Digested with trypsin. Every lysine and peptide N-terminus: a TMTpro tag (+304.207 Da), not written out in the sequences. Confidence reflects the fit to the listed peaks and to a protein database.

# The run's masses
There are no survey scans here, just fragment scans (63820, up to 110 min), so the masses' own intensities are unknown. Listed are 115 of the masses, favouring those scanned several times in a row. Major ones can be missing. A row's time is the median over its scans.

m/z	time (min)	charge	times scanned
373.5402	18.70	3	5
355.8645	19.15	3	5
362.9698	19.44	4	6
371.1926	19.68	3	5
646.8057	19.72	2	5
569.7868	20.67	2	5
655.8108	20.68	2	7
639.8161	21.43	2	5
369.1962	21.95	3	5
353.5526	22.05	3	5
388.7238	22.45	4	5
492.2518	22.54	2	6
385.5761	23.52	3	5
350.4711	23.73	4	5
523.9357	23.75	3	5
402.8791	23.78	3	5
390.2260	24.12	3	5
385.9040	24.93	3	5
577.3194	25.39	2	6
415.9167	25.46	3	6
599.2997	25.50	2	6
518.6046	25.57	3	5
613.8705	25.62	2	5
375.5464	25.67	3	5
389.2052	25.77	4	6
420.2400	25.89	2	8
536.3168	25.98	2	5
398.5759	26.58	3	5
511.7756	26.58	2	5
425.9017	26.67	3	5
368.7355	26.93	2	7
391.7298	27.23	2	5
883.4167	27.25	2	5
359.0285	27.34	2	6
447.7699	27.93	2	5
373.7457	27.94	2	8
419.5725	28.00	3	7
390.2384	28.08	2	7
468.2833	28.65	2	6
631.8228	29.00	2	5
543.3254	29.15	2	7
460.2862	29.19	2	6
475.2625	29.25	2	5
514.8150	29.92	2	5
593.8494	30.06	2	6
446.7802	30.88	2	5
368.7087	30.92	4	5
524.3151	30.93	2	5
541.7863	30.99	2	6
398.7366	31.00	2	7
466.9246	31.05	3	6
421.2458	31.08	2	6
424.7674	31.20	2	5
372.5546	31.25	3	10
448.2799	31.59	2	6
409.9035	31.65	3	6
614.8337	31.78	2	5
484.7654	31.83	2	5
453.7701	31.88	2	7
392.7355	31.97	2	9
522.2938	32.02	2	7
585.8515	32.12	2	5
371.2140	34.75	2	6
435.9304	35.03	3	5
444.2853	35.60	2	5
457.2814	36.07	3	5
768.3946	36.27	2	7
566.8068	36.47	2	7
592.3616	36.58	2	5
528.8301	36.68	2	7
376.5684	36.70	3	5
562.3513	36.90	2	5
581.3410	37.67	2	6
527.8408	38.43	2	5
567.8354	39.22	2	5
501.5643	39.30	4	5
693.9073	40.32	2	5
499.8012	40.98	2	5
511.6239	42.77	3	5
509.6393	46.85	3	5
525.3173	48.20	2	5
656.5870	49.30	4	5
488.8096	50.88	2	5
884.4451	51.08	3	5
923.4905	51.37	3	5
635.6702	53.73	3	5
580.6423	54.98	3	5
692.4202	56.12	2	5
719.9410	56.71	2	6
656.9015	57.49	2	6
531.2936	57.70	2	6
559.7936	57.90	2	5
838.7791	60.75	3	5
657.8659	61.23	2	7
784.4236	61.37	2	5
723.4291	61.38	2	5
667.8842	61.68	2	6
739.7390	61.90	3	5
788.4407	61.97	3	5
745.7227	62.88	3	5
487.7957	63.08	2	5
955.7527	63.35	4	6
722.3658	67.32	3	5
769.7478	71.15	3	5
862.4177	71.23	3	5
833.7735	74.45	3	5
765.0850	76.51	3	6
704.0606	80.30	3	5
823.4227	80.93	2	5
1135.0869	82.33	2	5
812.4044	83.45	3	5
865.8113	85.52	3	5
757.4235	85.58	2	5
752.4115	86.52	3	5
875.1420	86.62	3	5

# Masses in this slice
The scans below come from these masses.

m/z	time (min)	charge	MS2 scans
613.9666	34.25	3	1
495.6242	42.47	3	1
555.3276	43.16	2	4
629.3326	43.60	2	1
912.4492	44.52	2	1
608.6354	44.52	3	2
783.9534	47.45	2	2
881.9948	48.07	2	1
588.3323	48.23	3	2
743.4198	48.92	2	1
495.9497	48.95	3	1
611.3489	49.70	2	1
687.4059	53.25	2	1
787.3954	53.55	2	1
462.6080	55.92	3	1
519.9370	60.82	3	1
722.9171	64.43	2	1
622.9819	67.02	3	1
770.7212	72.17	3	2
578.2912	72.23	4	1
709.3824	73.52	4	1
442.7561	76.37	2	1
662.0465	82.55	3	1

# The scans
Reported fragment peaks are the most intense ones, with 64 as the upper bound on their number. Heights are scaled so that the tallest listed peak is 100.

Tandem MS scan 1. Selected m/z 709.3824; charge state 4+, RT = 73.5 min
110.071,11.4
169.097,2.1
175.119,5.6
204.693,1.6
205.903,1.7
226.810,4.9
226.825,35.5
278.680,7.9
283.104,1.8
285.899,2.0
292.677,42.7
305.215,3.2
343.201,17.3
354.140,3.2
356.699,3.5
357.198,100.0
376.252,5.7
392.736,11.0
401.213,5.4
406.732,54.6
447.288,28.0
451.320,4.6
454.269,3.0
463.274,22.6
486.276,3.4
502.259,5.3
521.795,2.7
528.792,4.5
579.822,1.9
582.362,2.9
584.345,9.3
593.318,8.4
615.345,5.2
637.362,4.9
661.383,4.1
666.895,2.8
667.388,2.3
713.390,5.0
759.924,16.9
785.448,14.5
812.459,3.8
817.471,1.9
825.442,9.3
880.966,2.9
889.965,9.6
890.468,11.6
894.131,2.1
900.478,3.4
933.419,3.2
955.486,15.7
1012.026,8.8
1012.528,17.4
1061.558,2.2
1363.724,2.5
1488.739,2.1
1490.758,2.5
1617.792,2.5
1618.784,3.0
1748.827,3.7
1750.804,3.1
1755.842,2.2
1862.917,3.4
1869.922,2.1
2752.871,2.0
Identified fragments:
175.119,y1 +R
401.213,y3 +PE
502.259,y4 +T
615.345,y5 +I
785.448,y7 +GI
900.478,y8 +D
666.895,y9^2 +K
759.924,y11^2 +GE
825.442,y12^2 +M
889.965,y13^2 +E
955.486,y14^2 +M
1012.026,y15^2 +L
1061.558,y16^2 +V
376.252,b1 +A
447.288,b2 +A
584.345,b3 +H
292.677,b3^2
713.390,b4 +E
357.198,b4^2
812.459,b5 +V
406.732,b5^2
463.274,b6^2 +L
528.792,b7^2 +M
593.318,b8^2 +E
880.966,y13-18^2
454.269,b6-18^2
110.071,Imm-H
305.215,whole tag
890.468,y13^2 iso1
1012.528,y15^2 iso1
Peptide: AAHEVLMEMGEKDGIITPER (secure, 99%)

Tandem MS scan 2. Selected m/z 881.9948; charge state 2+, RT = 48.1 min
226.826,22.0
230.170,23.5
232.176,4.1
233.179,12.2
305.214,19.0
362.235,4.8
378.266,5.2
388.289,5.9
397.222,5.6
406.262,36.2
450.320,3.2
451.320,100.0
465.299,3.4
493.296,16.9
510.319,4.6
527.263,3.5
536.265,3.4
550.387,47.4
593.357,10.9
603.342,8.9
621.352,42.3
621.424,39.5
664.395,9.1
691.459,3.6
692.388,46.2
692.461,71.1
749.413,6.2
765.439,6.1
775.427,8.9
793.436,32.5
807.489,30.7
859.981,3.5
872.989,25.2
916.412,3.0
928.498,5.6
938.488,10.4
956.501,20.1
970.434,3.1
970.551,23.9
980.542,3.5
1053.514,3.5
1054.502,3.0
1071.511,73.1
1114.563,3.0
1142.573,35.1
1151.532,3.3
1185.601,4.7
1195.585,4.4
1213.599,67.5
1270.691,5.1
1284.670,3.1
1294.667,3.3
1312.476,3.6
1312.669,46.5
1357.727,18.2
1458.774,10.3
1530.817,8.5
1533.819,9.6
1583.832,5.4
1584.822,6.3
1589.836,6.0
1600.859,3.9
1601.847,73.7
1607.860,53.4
Identified fragments:
451.320,y1 +K
550.387,y2 +V
621.424,y3 +A
692.461,y4 +A
807.489,y5 +D
970.551,y6 +Y
1270.691,y9 +QAT
1357.727,y10 +S
406.262,b1 +T
493.296,b2 +S
621.352,b3 +Q
692.388,b4 +A
793.436,b5 +T
956.501,b6 +Y
1142.573,b8 +DA
1213.599,b9 +A
1312.669,b10 +V
603.342,b3-18
775.427,b5-18
938.488,b6-18
1053.514,b7-18
1054.502,b7-17
1195.585,b9-18
1294.667,b10-18
378.266,a1
465.299,a2
593.357,a3
664.395,a4
765.439,a5
1114.563,a8
1185.601,a9
1284.670,a10
872.989,precursor-18^2
305.214,whole tag
Peptide: TSQATYDAAVK (secure, 99%)

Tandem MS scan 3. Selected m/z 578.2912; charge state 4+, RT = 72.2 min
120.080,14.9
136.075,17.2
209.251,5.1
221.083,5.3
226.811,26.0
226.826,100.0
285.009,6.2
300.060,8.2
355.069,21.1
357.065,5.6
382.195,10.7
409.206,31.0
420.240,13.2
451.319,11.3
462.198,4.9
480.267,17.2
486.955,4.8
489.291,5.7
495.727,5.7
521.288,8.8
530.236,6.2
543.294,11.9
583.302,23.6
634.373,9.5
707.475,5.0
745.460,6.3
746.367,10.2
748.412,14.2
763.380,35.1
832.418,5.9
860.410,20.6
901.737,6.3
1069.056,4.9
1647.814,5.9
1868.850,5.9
Identified fragments:
480.267,y4
763.380,y7 +PAD
382.195,y7^2
420.240,b1 +D
583.302,b2 +Y
746.367,b3 +Y
860.410,b4 +N
543.294,y10-18^2
832.418,a4
462.198,NFEA internal
120.080,Imm-F
136.075,Imm-Y
Peptide: DYYNFEALNIPADHPAR (probable, 90%)

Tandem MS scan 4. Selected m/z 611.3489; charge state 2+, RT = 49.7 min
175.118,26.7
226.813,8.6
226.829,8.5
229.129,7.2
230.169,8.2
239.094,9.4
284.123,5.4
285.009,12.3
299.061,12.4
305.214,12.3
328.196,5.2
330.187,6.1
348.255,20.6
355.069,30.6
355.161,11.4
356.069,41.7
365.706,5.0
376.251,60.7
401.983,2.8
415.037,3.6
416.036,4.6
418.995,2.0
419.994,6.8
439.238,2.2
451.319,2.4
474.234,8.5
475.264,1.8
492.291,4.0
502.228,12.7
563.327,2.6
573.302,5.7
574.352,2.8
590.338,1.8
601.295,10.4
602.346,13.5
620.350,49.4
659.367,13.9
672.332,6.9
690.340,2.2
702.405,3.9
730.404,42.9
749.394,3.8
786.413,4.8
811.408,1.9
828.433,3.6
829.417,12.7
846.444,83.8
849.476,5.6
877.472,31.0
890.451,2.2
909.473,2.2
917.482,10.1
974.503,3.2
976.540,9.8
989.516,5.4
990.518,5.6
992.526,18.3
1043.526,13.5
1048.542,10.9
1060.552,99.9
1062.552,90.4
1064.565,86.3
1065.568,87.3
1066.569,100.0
Identified fragments:
175.118,y1 +R
492.291,y4 +FVA
563.327,y5 +A
620.350,y6 +G
749.394,y7 +E
846.444,y8 +P
376.251,b1 +A
602.346,b3 +PE
659.367,b4 +G
730.404,b5 +A
877.472,b6 +F
976.540,b7 +V
229.129,y2-17
328.196,y3-17
475.264,y4-17
828.433,y8-18
829.417,y8-17
348.255,a1
574.352,a3
702.405,a5
849.476,a6
284.123,PEG internal
355.161,PEGA internal
502.228,PEGAF internal
601.295,PEGAFV internal
305.214,whole tag
Peptide: APEGAFVAR (secure, 99%)

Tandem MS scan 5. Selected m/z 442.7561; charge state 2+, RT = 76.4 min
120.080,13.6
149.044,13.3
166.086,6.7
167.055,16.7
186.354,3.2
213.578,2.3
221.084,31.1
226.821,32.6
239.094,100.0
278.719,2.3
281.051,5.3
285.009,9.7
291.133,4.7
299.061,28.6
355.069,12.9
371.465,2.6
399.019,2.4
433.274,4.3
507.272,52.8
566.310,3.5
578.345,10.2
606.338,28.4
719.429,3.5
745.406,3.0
Identified fragments: no ion series assigned
Peptide: unknown

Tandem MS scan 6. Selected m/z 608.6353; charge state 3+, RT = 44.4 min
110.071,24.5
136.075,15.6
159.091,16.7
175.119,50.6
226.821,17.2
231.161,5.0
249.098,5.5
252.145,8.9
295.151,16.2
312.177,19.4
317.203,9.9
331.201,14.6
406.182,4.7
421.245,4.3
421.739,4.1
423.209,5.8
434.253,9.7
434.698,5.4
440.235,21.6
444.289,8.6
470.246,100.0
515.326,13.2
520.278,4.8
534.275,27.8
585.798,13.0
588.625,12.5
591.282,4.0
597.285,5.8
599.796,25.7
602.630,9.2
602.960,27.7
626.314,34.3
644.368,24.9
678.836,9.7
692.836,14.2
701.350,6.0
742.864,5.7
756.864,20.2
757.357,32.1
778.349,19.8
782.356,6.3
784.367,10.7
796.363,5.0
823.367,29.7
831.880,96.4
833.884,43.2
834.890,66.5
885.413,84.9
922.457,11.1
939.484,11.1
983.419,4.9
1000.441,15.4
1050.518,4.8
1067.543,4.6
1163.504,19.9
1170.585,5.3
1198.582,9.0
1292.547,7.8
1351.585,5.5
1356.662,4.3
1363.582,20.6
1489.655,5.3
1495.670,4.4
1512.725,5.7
Identified fragments:
175.119,y1 +R
312.177,y2 +H
440.235,y3 +Q
626.314,y4 +W
757.357,y5 +M
885.413,y6 +Q
1000.441,y7 +D
1163.504,y8 +Y
1292.547,y9 +E
1363.582,y10 +A
231.161,b1^2 +R
331.201,b3^2 +AE
939.484,b5 +YD
470.246,b5^2
1067.543,b6 +Q
534.275,b6^2
1198.582,b7 +M
599.796,b7^2
692.836,b8^2 +W
1512.725,b9 +Q
756.864,b9^2
295.151,y2-17
423.209,y3-17
434.698,y6-17^2
983.419,y7-17
515.326,b2-17
644.368,b3-17
922.457,b5-17
1050.518,b6-17
591.282,b7-17^2
1170.585,a7
602.630,precursor-18^3
602.960,precursor-17^3
110.071,Imm-H
136.075,Imm-Y
159.091,Imm-W
Peptide: RAEYDQMWQHR (secure, 99%)

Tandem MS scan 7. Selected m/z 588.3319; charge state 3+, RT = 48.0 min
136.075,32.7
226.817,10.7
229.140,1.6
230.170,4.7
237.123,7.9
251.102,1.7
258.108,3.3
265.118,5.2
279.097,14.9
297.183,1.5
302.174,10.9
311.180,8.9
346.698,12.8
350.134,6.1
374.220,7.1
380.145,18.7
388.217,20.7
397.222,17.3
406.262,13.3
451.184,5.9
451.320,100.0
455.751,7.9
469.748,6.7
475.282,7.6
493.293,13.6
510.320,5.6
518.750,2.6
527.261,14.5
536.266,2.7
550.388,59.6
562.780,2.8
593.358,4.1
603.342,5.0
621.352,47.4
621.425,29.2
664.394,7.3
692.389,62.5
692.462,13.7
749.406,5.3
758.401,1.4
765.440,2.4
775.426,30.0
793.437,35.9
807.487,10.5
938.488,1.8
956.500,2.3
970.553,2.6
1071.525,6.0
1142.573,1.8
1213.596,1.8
The same neutral mass as scan 2, at another charge and at about the same time. The peaks in common include scan 2's b8, b9, y1, y2, y3, y4, y5 and y6.
Identified fragments:
451.320,y1 +K
550.388,y2 +V
621.425,y3 +A
692.462,y4 +A
807.487,y5 +D
970.553,y6 +Y
406.262,b1 +T
493.293,b2 +S
621.352,b3 +Q
692.389,b4 +A
793.437,b5 +T
956.500,b6 +Y
1071.525,b7 +D
1142.573,b8 +A
1213.596,b9 +A
475.282,b2-18
603.342,b3-18
775.426,b5-18
938.488,b6-18
593.358,a3
664.394,a4
765.440,a5
237.123,TY-28 internal
251.102,YD-28 internal
258.108,DAA internal
265.118,TY internal
279.097,YD internal
350.134,YDA internal
380.145,TYD internal
451.184,ATYD internal
136.075,Imm-Y
Peptide: TSQATYDAAVK (secure, 99%)

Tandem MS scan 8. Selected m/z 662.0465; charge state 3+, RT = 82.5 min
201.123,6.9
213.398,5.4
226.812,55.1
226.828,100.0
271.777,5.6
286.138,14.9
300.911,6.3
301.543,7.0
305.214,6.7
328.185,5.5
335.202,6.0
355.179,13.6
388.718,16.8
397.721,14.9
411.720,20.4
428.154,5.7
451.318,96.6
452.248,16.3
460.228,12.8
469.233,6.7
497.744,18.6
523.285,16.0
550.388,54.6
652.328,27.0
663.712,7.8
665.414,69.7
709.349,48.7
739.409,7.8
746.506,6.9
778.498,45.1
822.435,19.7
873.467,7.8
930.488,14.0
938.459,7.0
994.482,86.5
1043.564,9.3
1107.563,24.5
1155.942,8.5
Identified fragments:
451.318,y1 +K
550.388,y2 +V
665.414,y3 +D
778.498,y4 +L
452.248,b1 +M[Oxidation]
523.285,b2 +A
652.328,b3 +E
709.349,b4 +G
822.435,b5 +I
994.482,b7 +DG
1107.563,b8 +L
873.467,b6-64
930.488,b7-64
1043.564,b8-64
286.138,GID internal
328.185,VLD internal
305.214,whole tag
Peptide: M[Oxidation]AEGIDGLVLDVK (secure, 99%)

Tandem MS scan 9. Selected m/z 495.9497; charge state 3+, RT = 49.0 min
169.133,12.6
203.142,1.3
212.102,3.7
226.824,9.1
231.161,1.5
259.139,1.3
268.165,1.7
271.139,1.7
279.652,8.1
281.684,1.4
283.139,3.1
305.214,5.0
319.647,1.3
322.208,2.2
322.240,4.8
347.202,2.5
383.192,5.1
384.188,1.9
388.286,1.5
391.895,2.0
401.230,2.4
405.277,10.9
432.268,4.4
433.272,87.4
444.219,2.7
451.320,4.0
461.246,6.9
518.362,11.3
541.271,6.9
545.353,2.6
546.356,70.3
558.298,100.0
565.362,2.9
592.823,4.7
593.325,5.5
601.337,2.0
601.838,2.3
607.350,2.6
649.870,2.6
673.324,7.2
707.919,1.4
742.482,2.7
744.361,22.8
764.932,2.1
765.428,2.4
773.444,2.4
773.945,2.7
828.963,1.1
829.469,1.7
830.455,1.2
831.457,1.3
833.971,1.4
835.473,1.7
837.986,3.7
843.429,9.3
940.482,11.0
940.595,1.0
Identified fragments:
347.202,y3 +ATR
461.246,y4 +N
558.298,y5 +P
279.652,y5^2
673.324,y6 +D
744.361,y7 +A
843.429,y8 +V
940.482,y9 +P
433.272,b1 +Q
546.356,b2 +I
742.482,b4 +PV
259.139,y2-17
444.219,y4-17
541.271,y5-17
271.139,y5-17^2
405.277,a1
518.362,a2
212.102,PN internal
268.165,PVA internal
283.139,PNA internal
383.192,PVAD internal
384.188,PNAT internal
305.214,whole tag
Peptide: QIPVADPNATR (secure, 99%)

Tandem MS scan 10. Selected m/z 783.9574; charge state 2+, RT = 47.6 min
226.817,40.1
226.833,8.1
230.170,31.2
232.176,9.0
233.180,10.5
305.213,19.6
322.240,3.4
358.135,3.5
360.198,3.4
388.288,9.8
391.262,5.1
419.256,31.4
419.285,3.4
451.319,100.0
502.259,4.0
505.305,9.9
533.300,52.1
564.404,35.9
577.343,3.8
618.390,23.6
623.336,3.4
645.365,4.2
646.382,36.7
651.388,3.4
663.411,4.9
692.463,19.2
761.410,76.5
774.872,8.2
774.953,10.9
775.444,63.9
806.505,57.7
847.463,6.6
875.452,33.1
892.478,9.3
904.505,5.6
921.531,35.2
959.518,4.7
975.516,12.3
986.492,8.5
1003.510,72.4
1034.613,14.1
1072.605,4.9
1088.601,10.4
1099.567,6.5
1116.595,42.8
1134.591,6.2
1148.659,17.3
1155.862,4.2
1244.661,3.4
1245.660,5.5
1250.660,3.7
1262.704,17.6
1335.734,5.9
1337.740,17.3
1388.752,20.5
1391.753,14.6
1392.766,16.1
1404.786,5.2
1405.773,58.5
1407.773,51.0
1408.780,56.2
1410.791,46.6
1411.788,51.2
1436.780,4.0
Identified fragments:
451.319,y1 +K
564.404,y2 +I
692.463,y3 +Q
806.505,y4 +N
921.531,y5 +D
1034.613,y6 +I
1148.659,y7 +N
419.256,b1 +N
533.300,b2 +N
646.382,b3 +I
761.410,b4 +D
875.452,b5 +N
1003.510,b6 +Q
1116.595,b7 +I
904.505,y5-17
986.492,b6-17
1099.567,b7-17
391.262,a1
505.305,a2
618.390,a3
847.463,a5
975.516,a6
1088.601,a7
774.953,precursor-18^2
775.444,precursor-17^2
358.135,DNQ internal
305.213,whole tag
Peptide: NNIDNQIK (secure, 99%)

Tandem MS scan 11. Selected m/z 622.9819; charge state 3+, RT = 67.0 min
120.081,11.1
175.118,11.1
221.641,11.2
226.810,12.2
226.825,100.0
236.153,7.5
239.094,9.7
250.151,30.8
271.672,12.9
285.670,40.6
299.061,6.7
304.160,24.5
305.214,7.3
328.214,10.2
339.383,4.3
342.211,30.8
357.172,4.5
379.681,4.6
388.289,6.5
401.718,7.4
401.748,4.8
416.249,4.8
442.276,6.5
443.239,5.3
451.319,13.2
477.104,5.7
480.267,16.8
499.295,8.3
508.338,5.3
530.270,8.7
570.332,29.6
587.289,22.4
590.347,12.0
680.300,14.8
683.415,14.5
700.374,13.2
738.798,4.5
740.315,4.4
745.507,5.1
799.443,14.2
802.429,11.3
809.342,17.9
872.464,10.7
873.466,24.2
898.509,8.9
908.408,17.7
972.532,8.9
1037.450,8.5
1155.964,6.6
Identified fragments:
175.118,y1 +R
304.160,y2 +E
680.300,y5 +FND
809.342,y6 +E
908.408,y7 +V
1037.450,y8 +E
442.276,b1 +H
221.641,b1^2
499.295,b2 +G
250.151,b2^2
570.332,b3 +A
285.670,b3^2
683.415,b4 +L
342.211,b4^2
480.267,b6^2 +FE
120.081,Imm-F
305.214,whole tag
Peptide: HGALFEVEFNDER (secure, 99%)

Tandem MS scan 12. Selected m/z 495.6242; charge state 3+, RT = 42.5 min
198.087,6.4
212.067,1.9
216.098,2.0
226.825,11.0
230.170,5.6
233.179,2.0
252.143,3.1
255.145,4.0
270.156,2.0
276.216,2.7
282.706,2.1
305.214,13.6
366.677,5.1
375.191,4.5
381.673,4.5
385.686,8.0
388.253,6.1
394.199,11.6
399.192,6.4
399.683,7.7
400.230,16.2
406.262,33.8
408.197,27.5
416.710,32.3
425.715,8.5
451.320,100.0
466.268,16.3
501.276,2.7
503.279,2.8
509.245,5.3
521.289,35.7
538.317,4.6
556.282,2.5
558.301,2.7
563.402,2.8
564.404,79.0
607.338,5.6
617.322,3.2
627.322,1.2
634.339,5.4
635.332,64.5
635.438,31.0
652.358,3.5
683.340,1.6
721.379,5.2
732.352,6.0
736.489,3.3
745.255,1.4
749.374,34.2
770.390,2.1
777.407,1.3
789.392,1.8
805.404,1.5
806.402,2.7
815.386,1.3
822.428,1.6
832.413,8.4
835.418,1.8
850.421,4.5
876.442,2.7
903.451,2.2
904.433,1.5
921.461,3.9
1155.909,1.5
Identified fragments:
451.320,y1 +K
564.404,y2 +L
282.706,y2^2
635.438,y3 +A
736.489,y4 +T
406.262,b1 +T
521.289,b2 +D
635.332,b3 +N
749.374,b4 +N
850.421,b5 +T
921.461,b6 +A
503.279,b2-18
617.322,b3-18
732.352,b4-17
832.413,b5-18
903.451,b6-18
904.433,b6-17
607.338,a3
721.379,a4
822.428,a5
198.087,NT-18 internal
216.098,NT internal
305.214,whole tag
Peptide: TDNNTALK (secure, 99%)

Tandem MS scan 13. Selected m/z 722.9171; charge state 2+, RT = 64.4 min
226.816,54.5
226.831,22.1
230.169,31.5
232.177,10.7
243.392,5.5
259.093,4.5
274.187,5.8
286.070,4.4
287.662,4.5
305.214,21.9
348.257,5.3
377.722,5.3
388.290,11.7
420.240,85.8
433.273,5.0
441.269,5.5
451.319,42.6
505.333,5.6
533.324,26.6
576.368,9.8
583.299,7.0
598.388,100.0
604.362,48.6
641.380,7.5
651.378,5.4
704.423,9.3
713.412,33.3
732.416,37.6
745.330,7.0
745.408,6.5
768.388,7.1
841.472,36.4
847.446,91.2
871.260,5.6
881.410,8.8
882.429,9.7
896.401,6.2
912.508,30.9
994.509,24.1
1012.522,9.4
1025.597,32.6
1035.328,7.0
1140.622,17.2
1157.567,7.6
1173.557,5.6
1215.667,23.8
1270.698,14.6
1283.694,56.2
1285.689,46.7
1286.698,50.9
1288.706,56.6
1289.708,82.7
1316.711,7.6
Identified fragments:
451.319,y1 +K
598.388,y2 +F
713.412,y3 +D
841.472,y4 +Q
912.508,y5 +A
1025.597,y6 +L
420.240,b1 +D
533.324,b2 +L
604.362,b3 +A
732.416,b4 +Q
847.446,b5 +D
994.509,b6 +F
505.333,a2
576.368,a3
704.423,a4
305.214,whole tag
Peptide: DLAQDFK (probable, 90%)

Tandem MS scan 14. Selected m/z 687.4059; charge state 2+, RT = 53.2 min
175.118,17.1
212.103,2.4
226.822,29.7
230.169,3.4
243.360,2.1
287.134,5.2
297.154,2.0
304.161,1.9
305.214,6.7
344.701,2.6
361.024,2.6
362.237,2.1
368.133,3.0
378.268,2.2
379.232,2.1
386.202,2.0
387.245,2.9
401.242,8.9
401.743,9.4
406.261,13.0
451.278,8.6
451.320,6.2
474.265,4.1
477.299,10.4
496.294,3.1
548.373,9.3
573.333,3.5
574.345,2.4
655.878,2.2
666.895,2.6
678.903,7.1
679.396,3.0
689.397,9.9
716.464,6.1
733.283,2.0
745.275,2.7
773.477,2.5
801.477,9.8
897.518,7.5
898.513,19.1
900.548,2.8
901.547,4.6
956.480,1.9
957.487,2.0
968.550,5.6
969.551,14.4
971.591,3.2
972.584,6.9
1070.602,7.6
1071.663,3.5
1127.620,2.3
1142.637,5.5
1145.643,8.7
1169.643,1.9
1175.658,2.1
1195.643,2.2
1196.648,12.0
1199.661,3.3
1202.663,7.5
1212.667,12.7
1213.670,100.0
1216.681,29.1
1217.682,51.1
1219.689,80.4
Identified fragments:
175.118,y1 +R
304.161,y2 +E
474.265,y4 +AV
573.333,y5 +V
897.518,y8 +PNI
968.550,y9 +A
406.261,b1 +T
477.299,b2 +A
574.345,b3 +P
801.477,b5 +NI
900.548,b6 +V
971.591,b7 +A
287.134,y2-17
386.202,y3-17
378.268,a1
773.477,a5
305.214,whole tag
Peptide: TAPNIVAVER (secure, 99%)

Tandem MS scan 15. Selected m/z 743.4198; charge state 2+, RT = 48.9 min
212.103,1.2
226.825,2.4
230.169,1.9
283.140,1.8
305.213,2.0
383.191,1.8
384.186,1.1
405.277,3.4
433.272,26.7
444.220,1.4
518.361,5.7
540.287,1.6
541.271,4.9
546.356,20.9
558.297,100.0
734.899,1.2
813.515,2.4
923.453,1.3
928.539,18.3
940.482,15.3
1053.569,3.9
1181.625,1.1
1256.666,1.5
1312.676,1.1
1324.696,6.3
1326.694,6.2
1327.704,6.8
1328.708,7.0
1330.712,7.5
Same neutral mass as scan 9, in a different charge state and at about the same time. Recurring here: scan 9's b1, b2, y5 and y9.
Identified fragments:
558.297,y5
940.482,y9
1053.569,y10 +I
433.272,b1 +Q
546.356,b2 +I
813.515,b5 +PVA
928.539,b6 +D
444.220,y4-17
540.287,y5-18
541.271,y5-17
923.453,y9-17
405.277,a1
518.361,a2
734.899,precursor-17^2
212.103,PN internal
283.140,PNA internal
383.191,PVAD internal
384.186,PNAT internal
305.213,whole tag
Peptide: QIPVADPNATR (probable, 90%)

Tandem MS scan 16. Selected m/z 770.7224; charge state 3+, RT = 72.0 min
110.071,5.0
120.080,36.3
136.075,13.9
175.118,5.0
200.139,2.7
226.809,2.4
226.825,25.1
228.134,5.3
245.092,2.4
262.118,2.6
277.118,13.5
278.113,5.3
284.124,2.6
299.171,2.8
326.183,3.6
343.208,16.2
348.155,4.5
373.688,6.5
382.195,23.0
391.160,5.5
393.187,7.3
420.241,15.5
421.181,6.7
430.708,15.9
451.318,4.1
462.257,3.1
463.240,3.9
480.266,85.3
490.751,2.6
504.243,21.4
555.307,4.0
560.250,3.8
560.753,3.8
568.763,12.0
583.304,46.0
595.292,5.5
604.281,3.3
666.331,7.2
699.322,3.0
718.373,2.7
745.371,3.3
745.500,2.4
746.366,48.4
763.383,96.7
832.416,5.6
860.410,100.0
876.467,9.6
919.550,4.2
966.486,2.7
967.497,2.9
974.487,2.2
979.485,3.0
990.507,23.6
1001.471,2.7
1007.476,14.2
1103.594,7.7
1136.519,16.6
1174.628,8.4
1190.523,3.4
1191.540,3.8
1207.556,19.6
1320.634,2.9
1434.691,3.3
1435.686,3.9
The same neutral mass as scan 3, in a different charge state and at about the same time. The peaks in common include that scan's b1, b2, b3, b4, y4, y7 and y7^2.
Identified fragments:
175.118,y1 +R
343.208,y3 +PA
480.266,y4 +H
595.292,y5 +D
666.331,y6 +A
763.383,y7 +P
382.195,y7^2
876.467,y8 +I
990.507,y9 +N
1103.594,y10 +L
1174.628,y11 +A
420.241,b1 +D
583.304,b2 +Y
746.366,b3 +Y
860.410,b4 +N
1007.476,b5 +F
1136.519,b6 +E
1207.556,b7 +A
1320.634,b8 +L
1434.691,b9 +N
326.183,y3-17
462.257,y4-18
463.240,y4-17
745.371,y7-18
1190.523,b7-17
555.307,a2
718.373,a3
832.416,a4
979.485,a5
200.139,LN-28 internal
228.134,LN internal
262.118,NF internal
277.118,FE internal
278.113,YN internal
284.124,PAD internal
299.171,ALN internal
348.155,FEA internal
391.160,NFE internal
421.181,PADH internal
110.071,Imm-H
120.080,Imm-F
136.075,Imm-Y
1435.686,b9 iso1
Peptide: DYYNFEALNIPADHPAR (secure, 99%)

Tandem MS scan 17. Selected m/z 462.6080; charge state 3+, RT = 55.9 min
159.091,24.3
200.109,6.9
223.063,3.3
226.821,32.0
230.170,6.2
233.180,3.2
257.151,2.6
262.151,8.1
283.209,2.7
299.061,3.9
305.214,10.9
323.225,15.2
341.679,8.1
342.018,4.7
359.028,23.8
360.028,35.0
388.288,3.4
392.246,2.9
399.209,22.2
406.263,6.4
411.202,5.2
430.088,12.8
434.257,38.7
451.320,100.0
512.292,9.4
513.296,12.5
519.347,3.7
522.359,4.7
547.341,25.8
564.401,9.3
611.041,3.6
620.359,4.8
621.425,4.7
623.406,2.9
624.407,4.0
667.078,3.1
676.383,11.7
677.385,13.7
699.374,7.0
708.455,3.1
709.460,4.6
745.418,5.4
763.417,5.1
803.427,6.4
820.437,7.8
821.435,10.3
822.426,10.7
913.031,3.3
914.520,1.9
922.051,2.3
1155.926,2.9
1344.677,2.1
Identified fragments: no ion series assigned
Peptide: unidentified

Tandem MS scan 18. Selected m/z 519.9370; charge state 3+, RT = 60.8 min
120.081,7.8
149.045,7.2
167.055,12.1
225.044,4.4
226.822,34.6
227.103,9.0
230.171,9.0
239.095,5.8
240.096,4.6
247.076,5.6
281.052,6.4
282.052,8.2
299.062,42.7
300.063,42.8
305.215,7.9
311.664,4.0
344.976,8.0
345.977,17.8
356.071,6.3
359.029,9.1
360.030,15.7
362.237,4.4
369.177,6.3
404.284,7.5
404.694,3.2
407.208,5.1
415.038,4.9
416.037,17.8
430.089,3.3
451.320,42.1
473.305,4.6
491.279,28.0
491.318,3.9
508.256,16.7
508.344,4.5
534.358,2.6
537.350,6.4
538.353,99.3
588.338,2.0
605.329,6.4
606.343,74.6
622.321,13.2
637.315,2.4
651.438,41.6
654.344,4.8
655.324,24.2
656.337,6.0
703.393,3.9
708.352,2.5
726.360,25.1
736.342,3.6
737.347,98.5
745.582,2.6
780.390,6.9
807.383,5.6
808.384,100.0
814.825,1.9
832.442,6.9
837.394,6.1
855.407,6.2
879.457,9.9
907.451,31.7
Identified fragments:
407.208,y3 +MTR
508.256,y4 +T
655.324,y5 +F
726.360,y6 +A
855.407,y7 +E
404.284,b1 +V
491.318,b2 +S
606.343,b3 +D
703.393,b4 +P
832.442,b5 +E
637.315,y5-18
708.352,y6-18
837.394,y7-18
473.305,b2-18
588.338,b3-18
120.081,Imm-F
305.215,whole tag
Peptide: VSDPEAFTMTR (secure, 99%)

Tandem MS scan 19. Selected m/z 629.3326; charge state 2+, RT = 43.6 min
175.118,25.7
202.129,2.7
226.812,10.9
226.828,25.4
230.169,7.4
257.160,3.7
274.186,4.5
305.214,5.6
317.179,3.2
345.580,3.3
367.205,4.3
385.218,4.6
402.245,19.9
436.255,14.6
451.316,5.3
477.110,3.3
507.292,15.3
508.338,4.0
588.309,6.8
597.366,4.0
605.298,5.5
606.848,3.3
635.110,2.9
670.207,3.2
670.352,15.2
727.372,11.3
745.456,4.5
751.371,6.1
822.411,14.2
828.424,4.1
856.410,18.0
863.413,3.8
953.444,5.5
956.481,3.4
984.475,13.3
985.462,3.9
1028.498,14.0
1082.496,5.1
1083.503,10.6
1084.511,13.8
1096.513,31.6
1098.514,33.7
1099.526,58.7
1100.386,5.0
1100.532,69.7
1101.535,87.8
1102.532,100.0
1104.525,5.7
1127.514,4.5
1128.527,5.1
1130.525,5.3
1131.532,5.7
Identified fragments:
175.118,y1 +R
274.186,y2 +V
402.245,y3 +Q
588.309,y5 +GE
751.371,y6 +Y
822.411,y7 +A
436.255,b1 +M
507.292,b2 +A
670.352,b3 +Y
727.372,b4 +G
856.410,b5 +E
984.475,b6 +Q
257.160,y2-17
385.218,y3-17
828.424,a5
956.481,a6
305.214,whole tag
Peptide: MAYGEQVR (secure, 99%)

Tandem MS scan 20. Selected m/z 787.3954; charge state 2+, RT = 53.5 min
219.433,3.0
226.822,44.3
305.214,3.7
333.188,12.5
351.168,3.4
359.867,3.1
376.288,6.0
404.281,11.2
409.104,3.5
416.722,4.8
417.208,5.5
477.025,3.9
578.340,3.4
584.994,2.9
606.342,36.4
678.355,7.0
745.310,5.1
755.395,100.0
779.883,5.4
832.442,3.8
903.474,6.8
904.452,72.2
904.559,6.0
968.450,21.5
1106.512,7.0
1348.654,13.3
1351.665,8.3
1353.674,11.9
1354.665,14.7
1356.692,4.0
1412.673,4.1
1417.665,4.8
Compared with scan 18, the neutral mass is about 15.99 Da heavier. Recurring here: that scan's b1, b3 and b5.
Identified fragments:
968.450,y8
404.281,b1 +V
606.342,b3 +SD
832.442,b5 +PE
903.474,b6 +A
678.355,y6-64
904.452,y8-64
1106.512,y10-64
376.288,a1
755.395,precursor-64^2
305.214,whole tag
Peptide: VSDPEAFTM[Oxidation]TR (probable, 90%)

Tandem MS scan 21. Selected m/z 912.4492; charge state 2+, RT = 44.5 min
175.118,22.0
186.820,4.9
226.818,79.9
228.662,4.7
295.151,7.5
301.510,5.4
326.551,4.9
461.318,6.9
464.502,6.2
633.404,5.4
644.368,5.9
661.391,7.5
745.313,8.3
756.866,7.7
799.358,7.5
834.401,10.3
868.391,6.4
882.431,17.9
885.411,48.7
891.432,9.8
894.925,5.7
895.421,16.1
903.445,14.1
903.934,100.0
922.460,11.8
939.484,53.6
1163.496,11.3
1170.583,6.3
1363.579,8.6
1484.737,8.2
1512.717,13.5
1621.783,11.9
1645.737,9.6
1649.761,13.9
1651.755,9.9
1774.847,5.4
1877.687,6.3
The same neutral mass as scan 6, at another charge and at about the same time. The peaks in common include scan 6's b5, b9, b9^2, y1, y6, y8 and y10.
Identified fragments:
175.118,y1 +R
885.411,y6
1163.496,y8 +YD
1363.579,y10 +AE
461.318,b1 +R
661.391,b3 +AE
939.484,b5 +YD
1512.717,b9
756.866,b9^2
1649.761,b10 +H
295.151,y2-17
868.391,y6-17
644.368,b3-17
922.460,b5-17
633.404,a3
1621.783,a10
903.445,precursor-18^2
903.934,precursor-17^2
Peptide: RAEYDQMWQHR (secure, 99%)

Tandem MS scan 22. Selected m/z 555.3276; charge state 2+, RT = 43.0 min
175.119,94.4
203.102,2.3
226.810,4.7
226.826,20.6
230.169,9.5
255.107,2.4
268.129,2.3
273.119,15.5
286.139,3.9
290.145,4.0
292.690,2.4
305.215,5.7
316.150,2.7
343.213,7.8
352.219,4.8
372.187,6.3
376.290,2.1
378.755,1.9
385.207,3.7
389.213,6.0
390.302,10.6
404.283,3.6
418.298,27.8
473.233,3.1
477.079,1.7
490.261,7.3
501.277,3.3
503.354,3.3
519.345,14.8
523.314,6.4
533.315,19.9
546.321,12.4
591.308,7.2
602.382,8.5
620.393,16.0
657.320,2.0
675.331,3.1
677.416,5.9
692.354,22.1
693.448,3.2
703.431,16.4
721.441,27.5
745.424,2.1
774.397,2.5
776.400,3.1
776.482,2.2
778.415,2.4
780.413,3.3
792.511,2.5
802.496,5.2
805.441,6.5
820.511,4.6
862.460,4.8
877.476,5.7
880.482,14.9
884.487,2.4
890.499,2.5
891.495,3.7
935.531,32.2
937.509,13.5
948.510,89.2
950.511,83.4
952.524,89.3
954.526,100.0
Identified fragments:
175.119,y1 +R
290.145,y2 +D
389.213,y3 +V
490.261,y4 +T
591.308,y5 +T
692.354,y6 +T
418.298,b1 +I
519.345,b2 +T
620.393,b3 +T
721.441,b4 +T
820.511,b5 +V
935.531,b6 +D
273.119,y2-17
372.187,y3-17
473.233,y4-17
675.331,y6-17
602.382,b3-18
703.431,b4-18
802.496,b5-18
390.302,a1
693.448,a4
792.511,a5
546.321,precursor-18^2
316.150,TVD internal
305.215,whole tag
Peptide: ITTTVDR (secure, 99%)

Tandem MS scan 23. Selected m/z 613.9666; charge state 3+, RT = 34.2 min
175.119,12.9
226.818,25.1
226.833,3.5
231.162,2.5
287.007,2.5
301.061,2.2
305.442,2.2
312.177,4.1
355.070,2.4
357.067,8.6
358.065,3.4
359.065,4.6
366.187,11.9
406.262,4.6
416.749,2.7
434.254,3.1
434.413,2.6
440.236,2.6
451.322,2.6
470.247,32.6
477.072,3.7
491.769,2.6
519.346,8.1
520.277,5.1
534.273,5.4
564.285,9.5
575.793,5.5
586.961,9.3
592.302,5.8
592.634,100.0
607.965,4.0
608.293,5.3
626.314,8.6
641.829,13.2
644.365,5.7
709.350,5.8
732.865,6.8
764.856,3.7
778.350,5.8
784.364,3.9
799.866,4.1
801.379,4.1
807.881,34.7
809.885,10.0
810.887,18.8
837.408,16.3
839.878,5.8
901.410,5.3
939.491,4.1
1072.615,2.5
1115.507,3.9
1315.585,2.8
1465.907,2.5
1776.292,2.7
Compared with scan 6, the neutral mass is about 15.99 Da heavier. Shared peaks include that scan's b1^2, b5, b5^2, b6^2, y1, y2, y3 and y4. Moved by the same mass, divided by the ion's charge: that scan's b9^2 to 764.856, y6 to 901.410.
Identified fragments:
175.119,y1 +R
312.177,y2 +H
440.236,y3 +Q
626.314,y4 +W
901.410,y6 +QM[Oxidation]
231.162,b1^2 +R
939.491,b5
470.247,b5^2
534.273,b6^2 +Q
764.856,b9^2 +M[Oxidation]WQ
709.350,y5-64
837.408,y6-64
1115.507,y8-64
1315.585,y10-64
644.365,b3-17
592.634,precursor-64^3
607.965,precursor-18^3
608.293,precursor-17^3
Peptide: RAEYDQM[Oxidation]WQHR (secure, 99%)

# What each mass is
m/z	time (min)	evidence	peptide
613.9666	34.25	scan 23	RAEYDQM[Oxidation]WQHR
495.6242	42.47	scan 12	TDNNTALK
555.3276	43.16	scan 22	ITTTVDR
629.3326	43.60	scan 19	MAYGEQVR
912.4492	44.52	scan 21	RAEYDQMWQHR
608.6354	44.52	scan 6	RAEYDQMWQHR
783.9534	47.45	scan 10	NNIDNQIK
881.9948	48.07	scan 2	TSQATYDAAVK
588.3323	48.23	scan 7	TSQATYDAAVK
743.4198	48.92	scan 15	QIPVADPNATR
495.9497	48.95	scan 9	QIPVADPNATR
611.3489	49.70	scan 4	APEGAFVAR
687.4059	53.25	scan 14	TAPNIVAVER
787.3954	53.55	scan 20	VSDPEAFTM[Oxidation]TR
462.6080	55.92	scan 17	unlabelled
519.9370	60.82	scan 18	VSDPEAFTMTR
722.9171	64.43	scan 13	DLAQDFK
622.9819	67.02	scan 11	HGALFEVEFNDER
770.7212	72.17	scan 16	DYYNFEALNIPADHPAR
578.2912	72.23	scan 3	DYYNFEALNIPADHPAR
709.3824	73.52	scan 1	AAHEVLMEMGEKDGIITPER
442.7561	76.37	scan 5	unlabelled
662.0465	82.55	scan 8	M[Oxidation]AEGIDGLVLDVK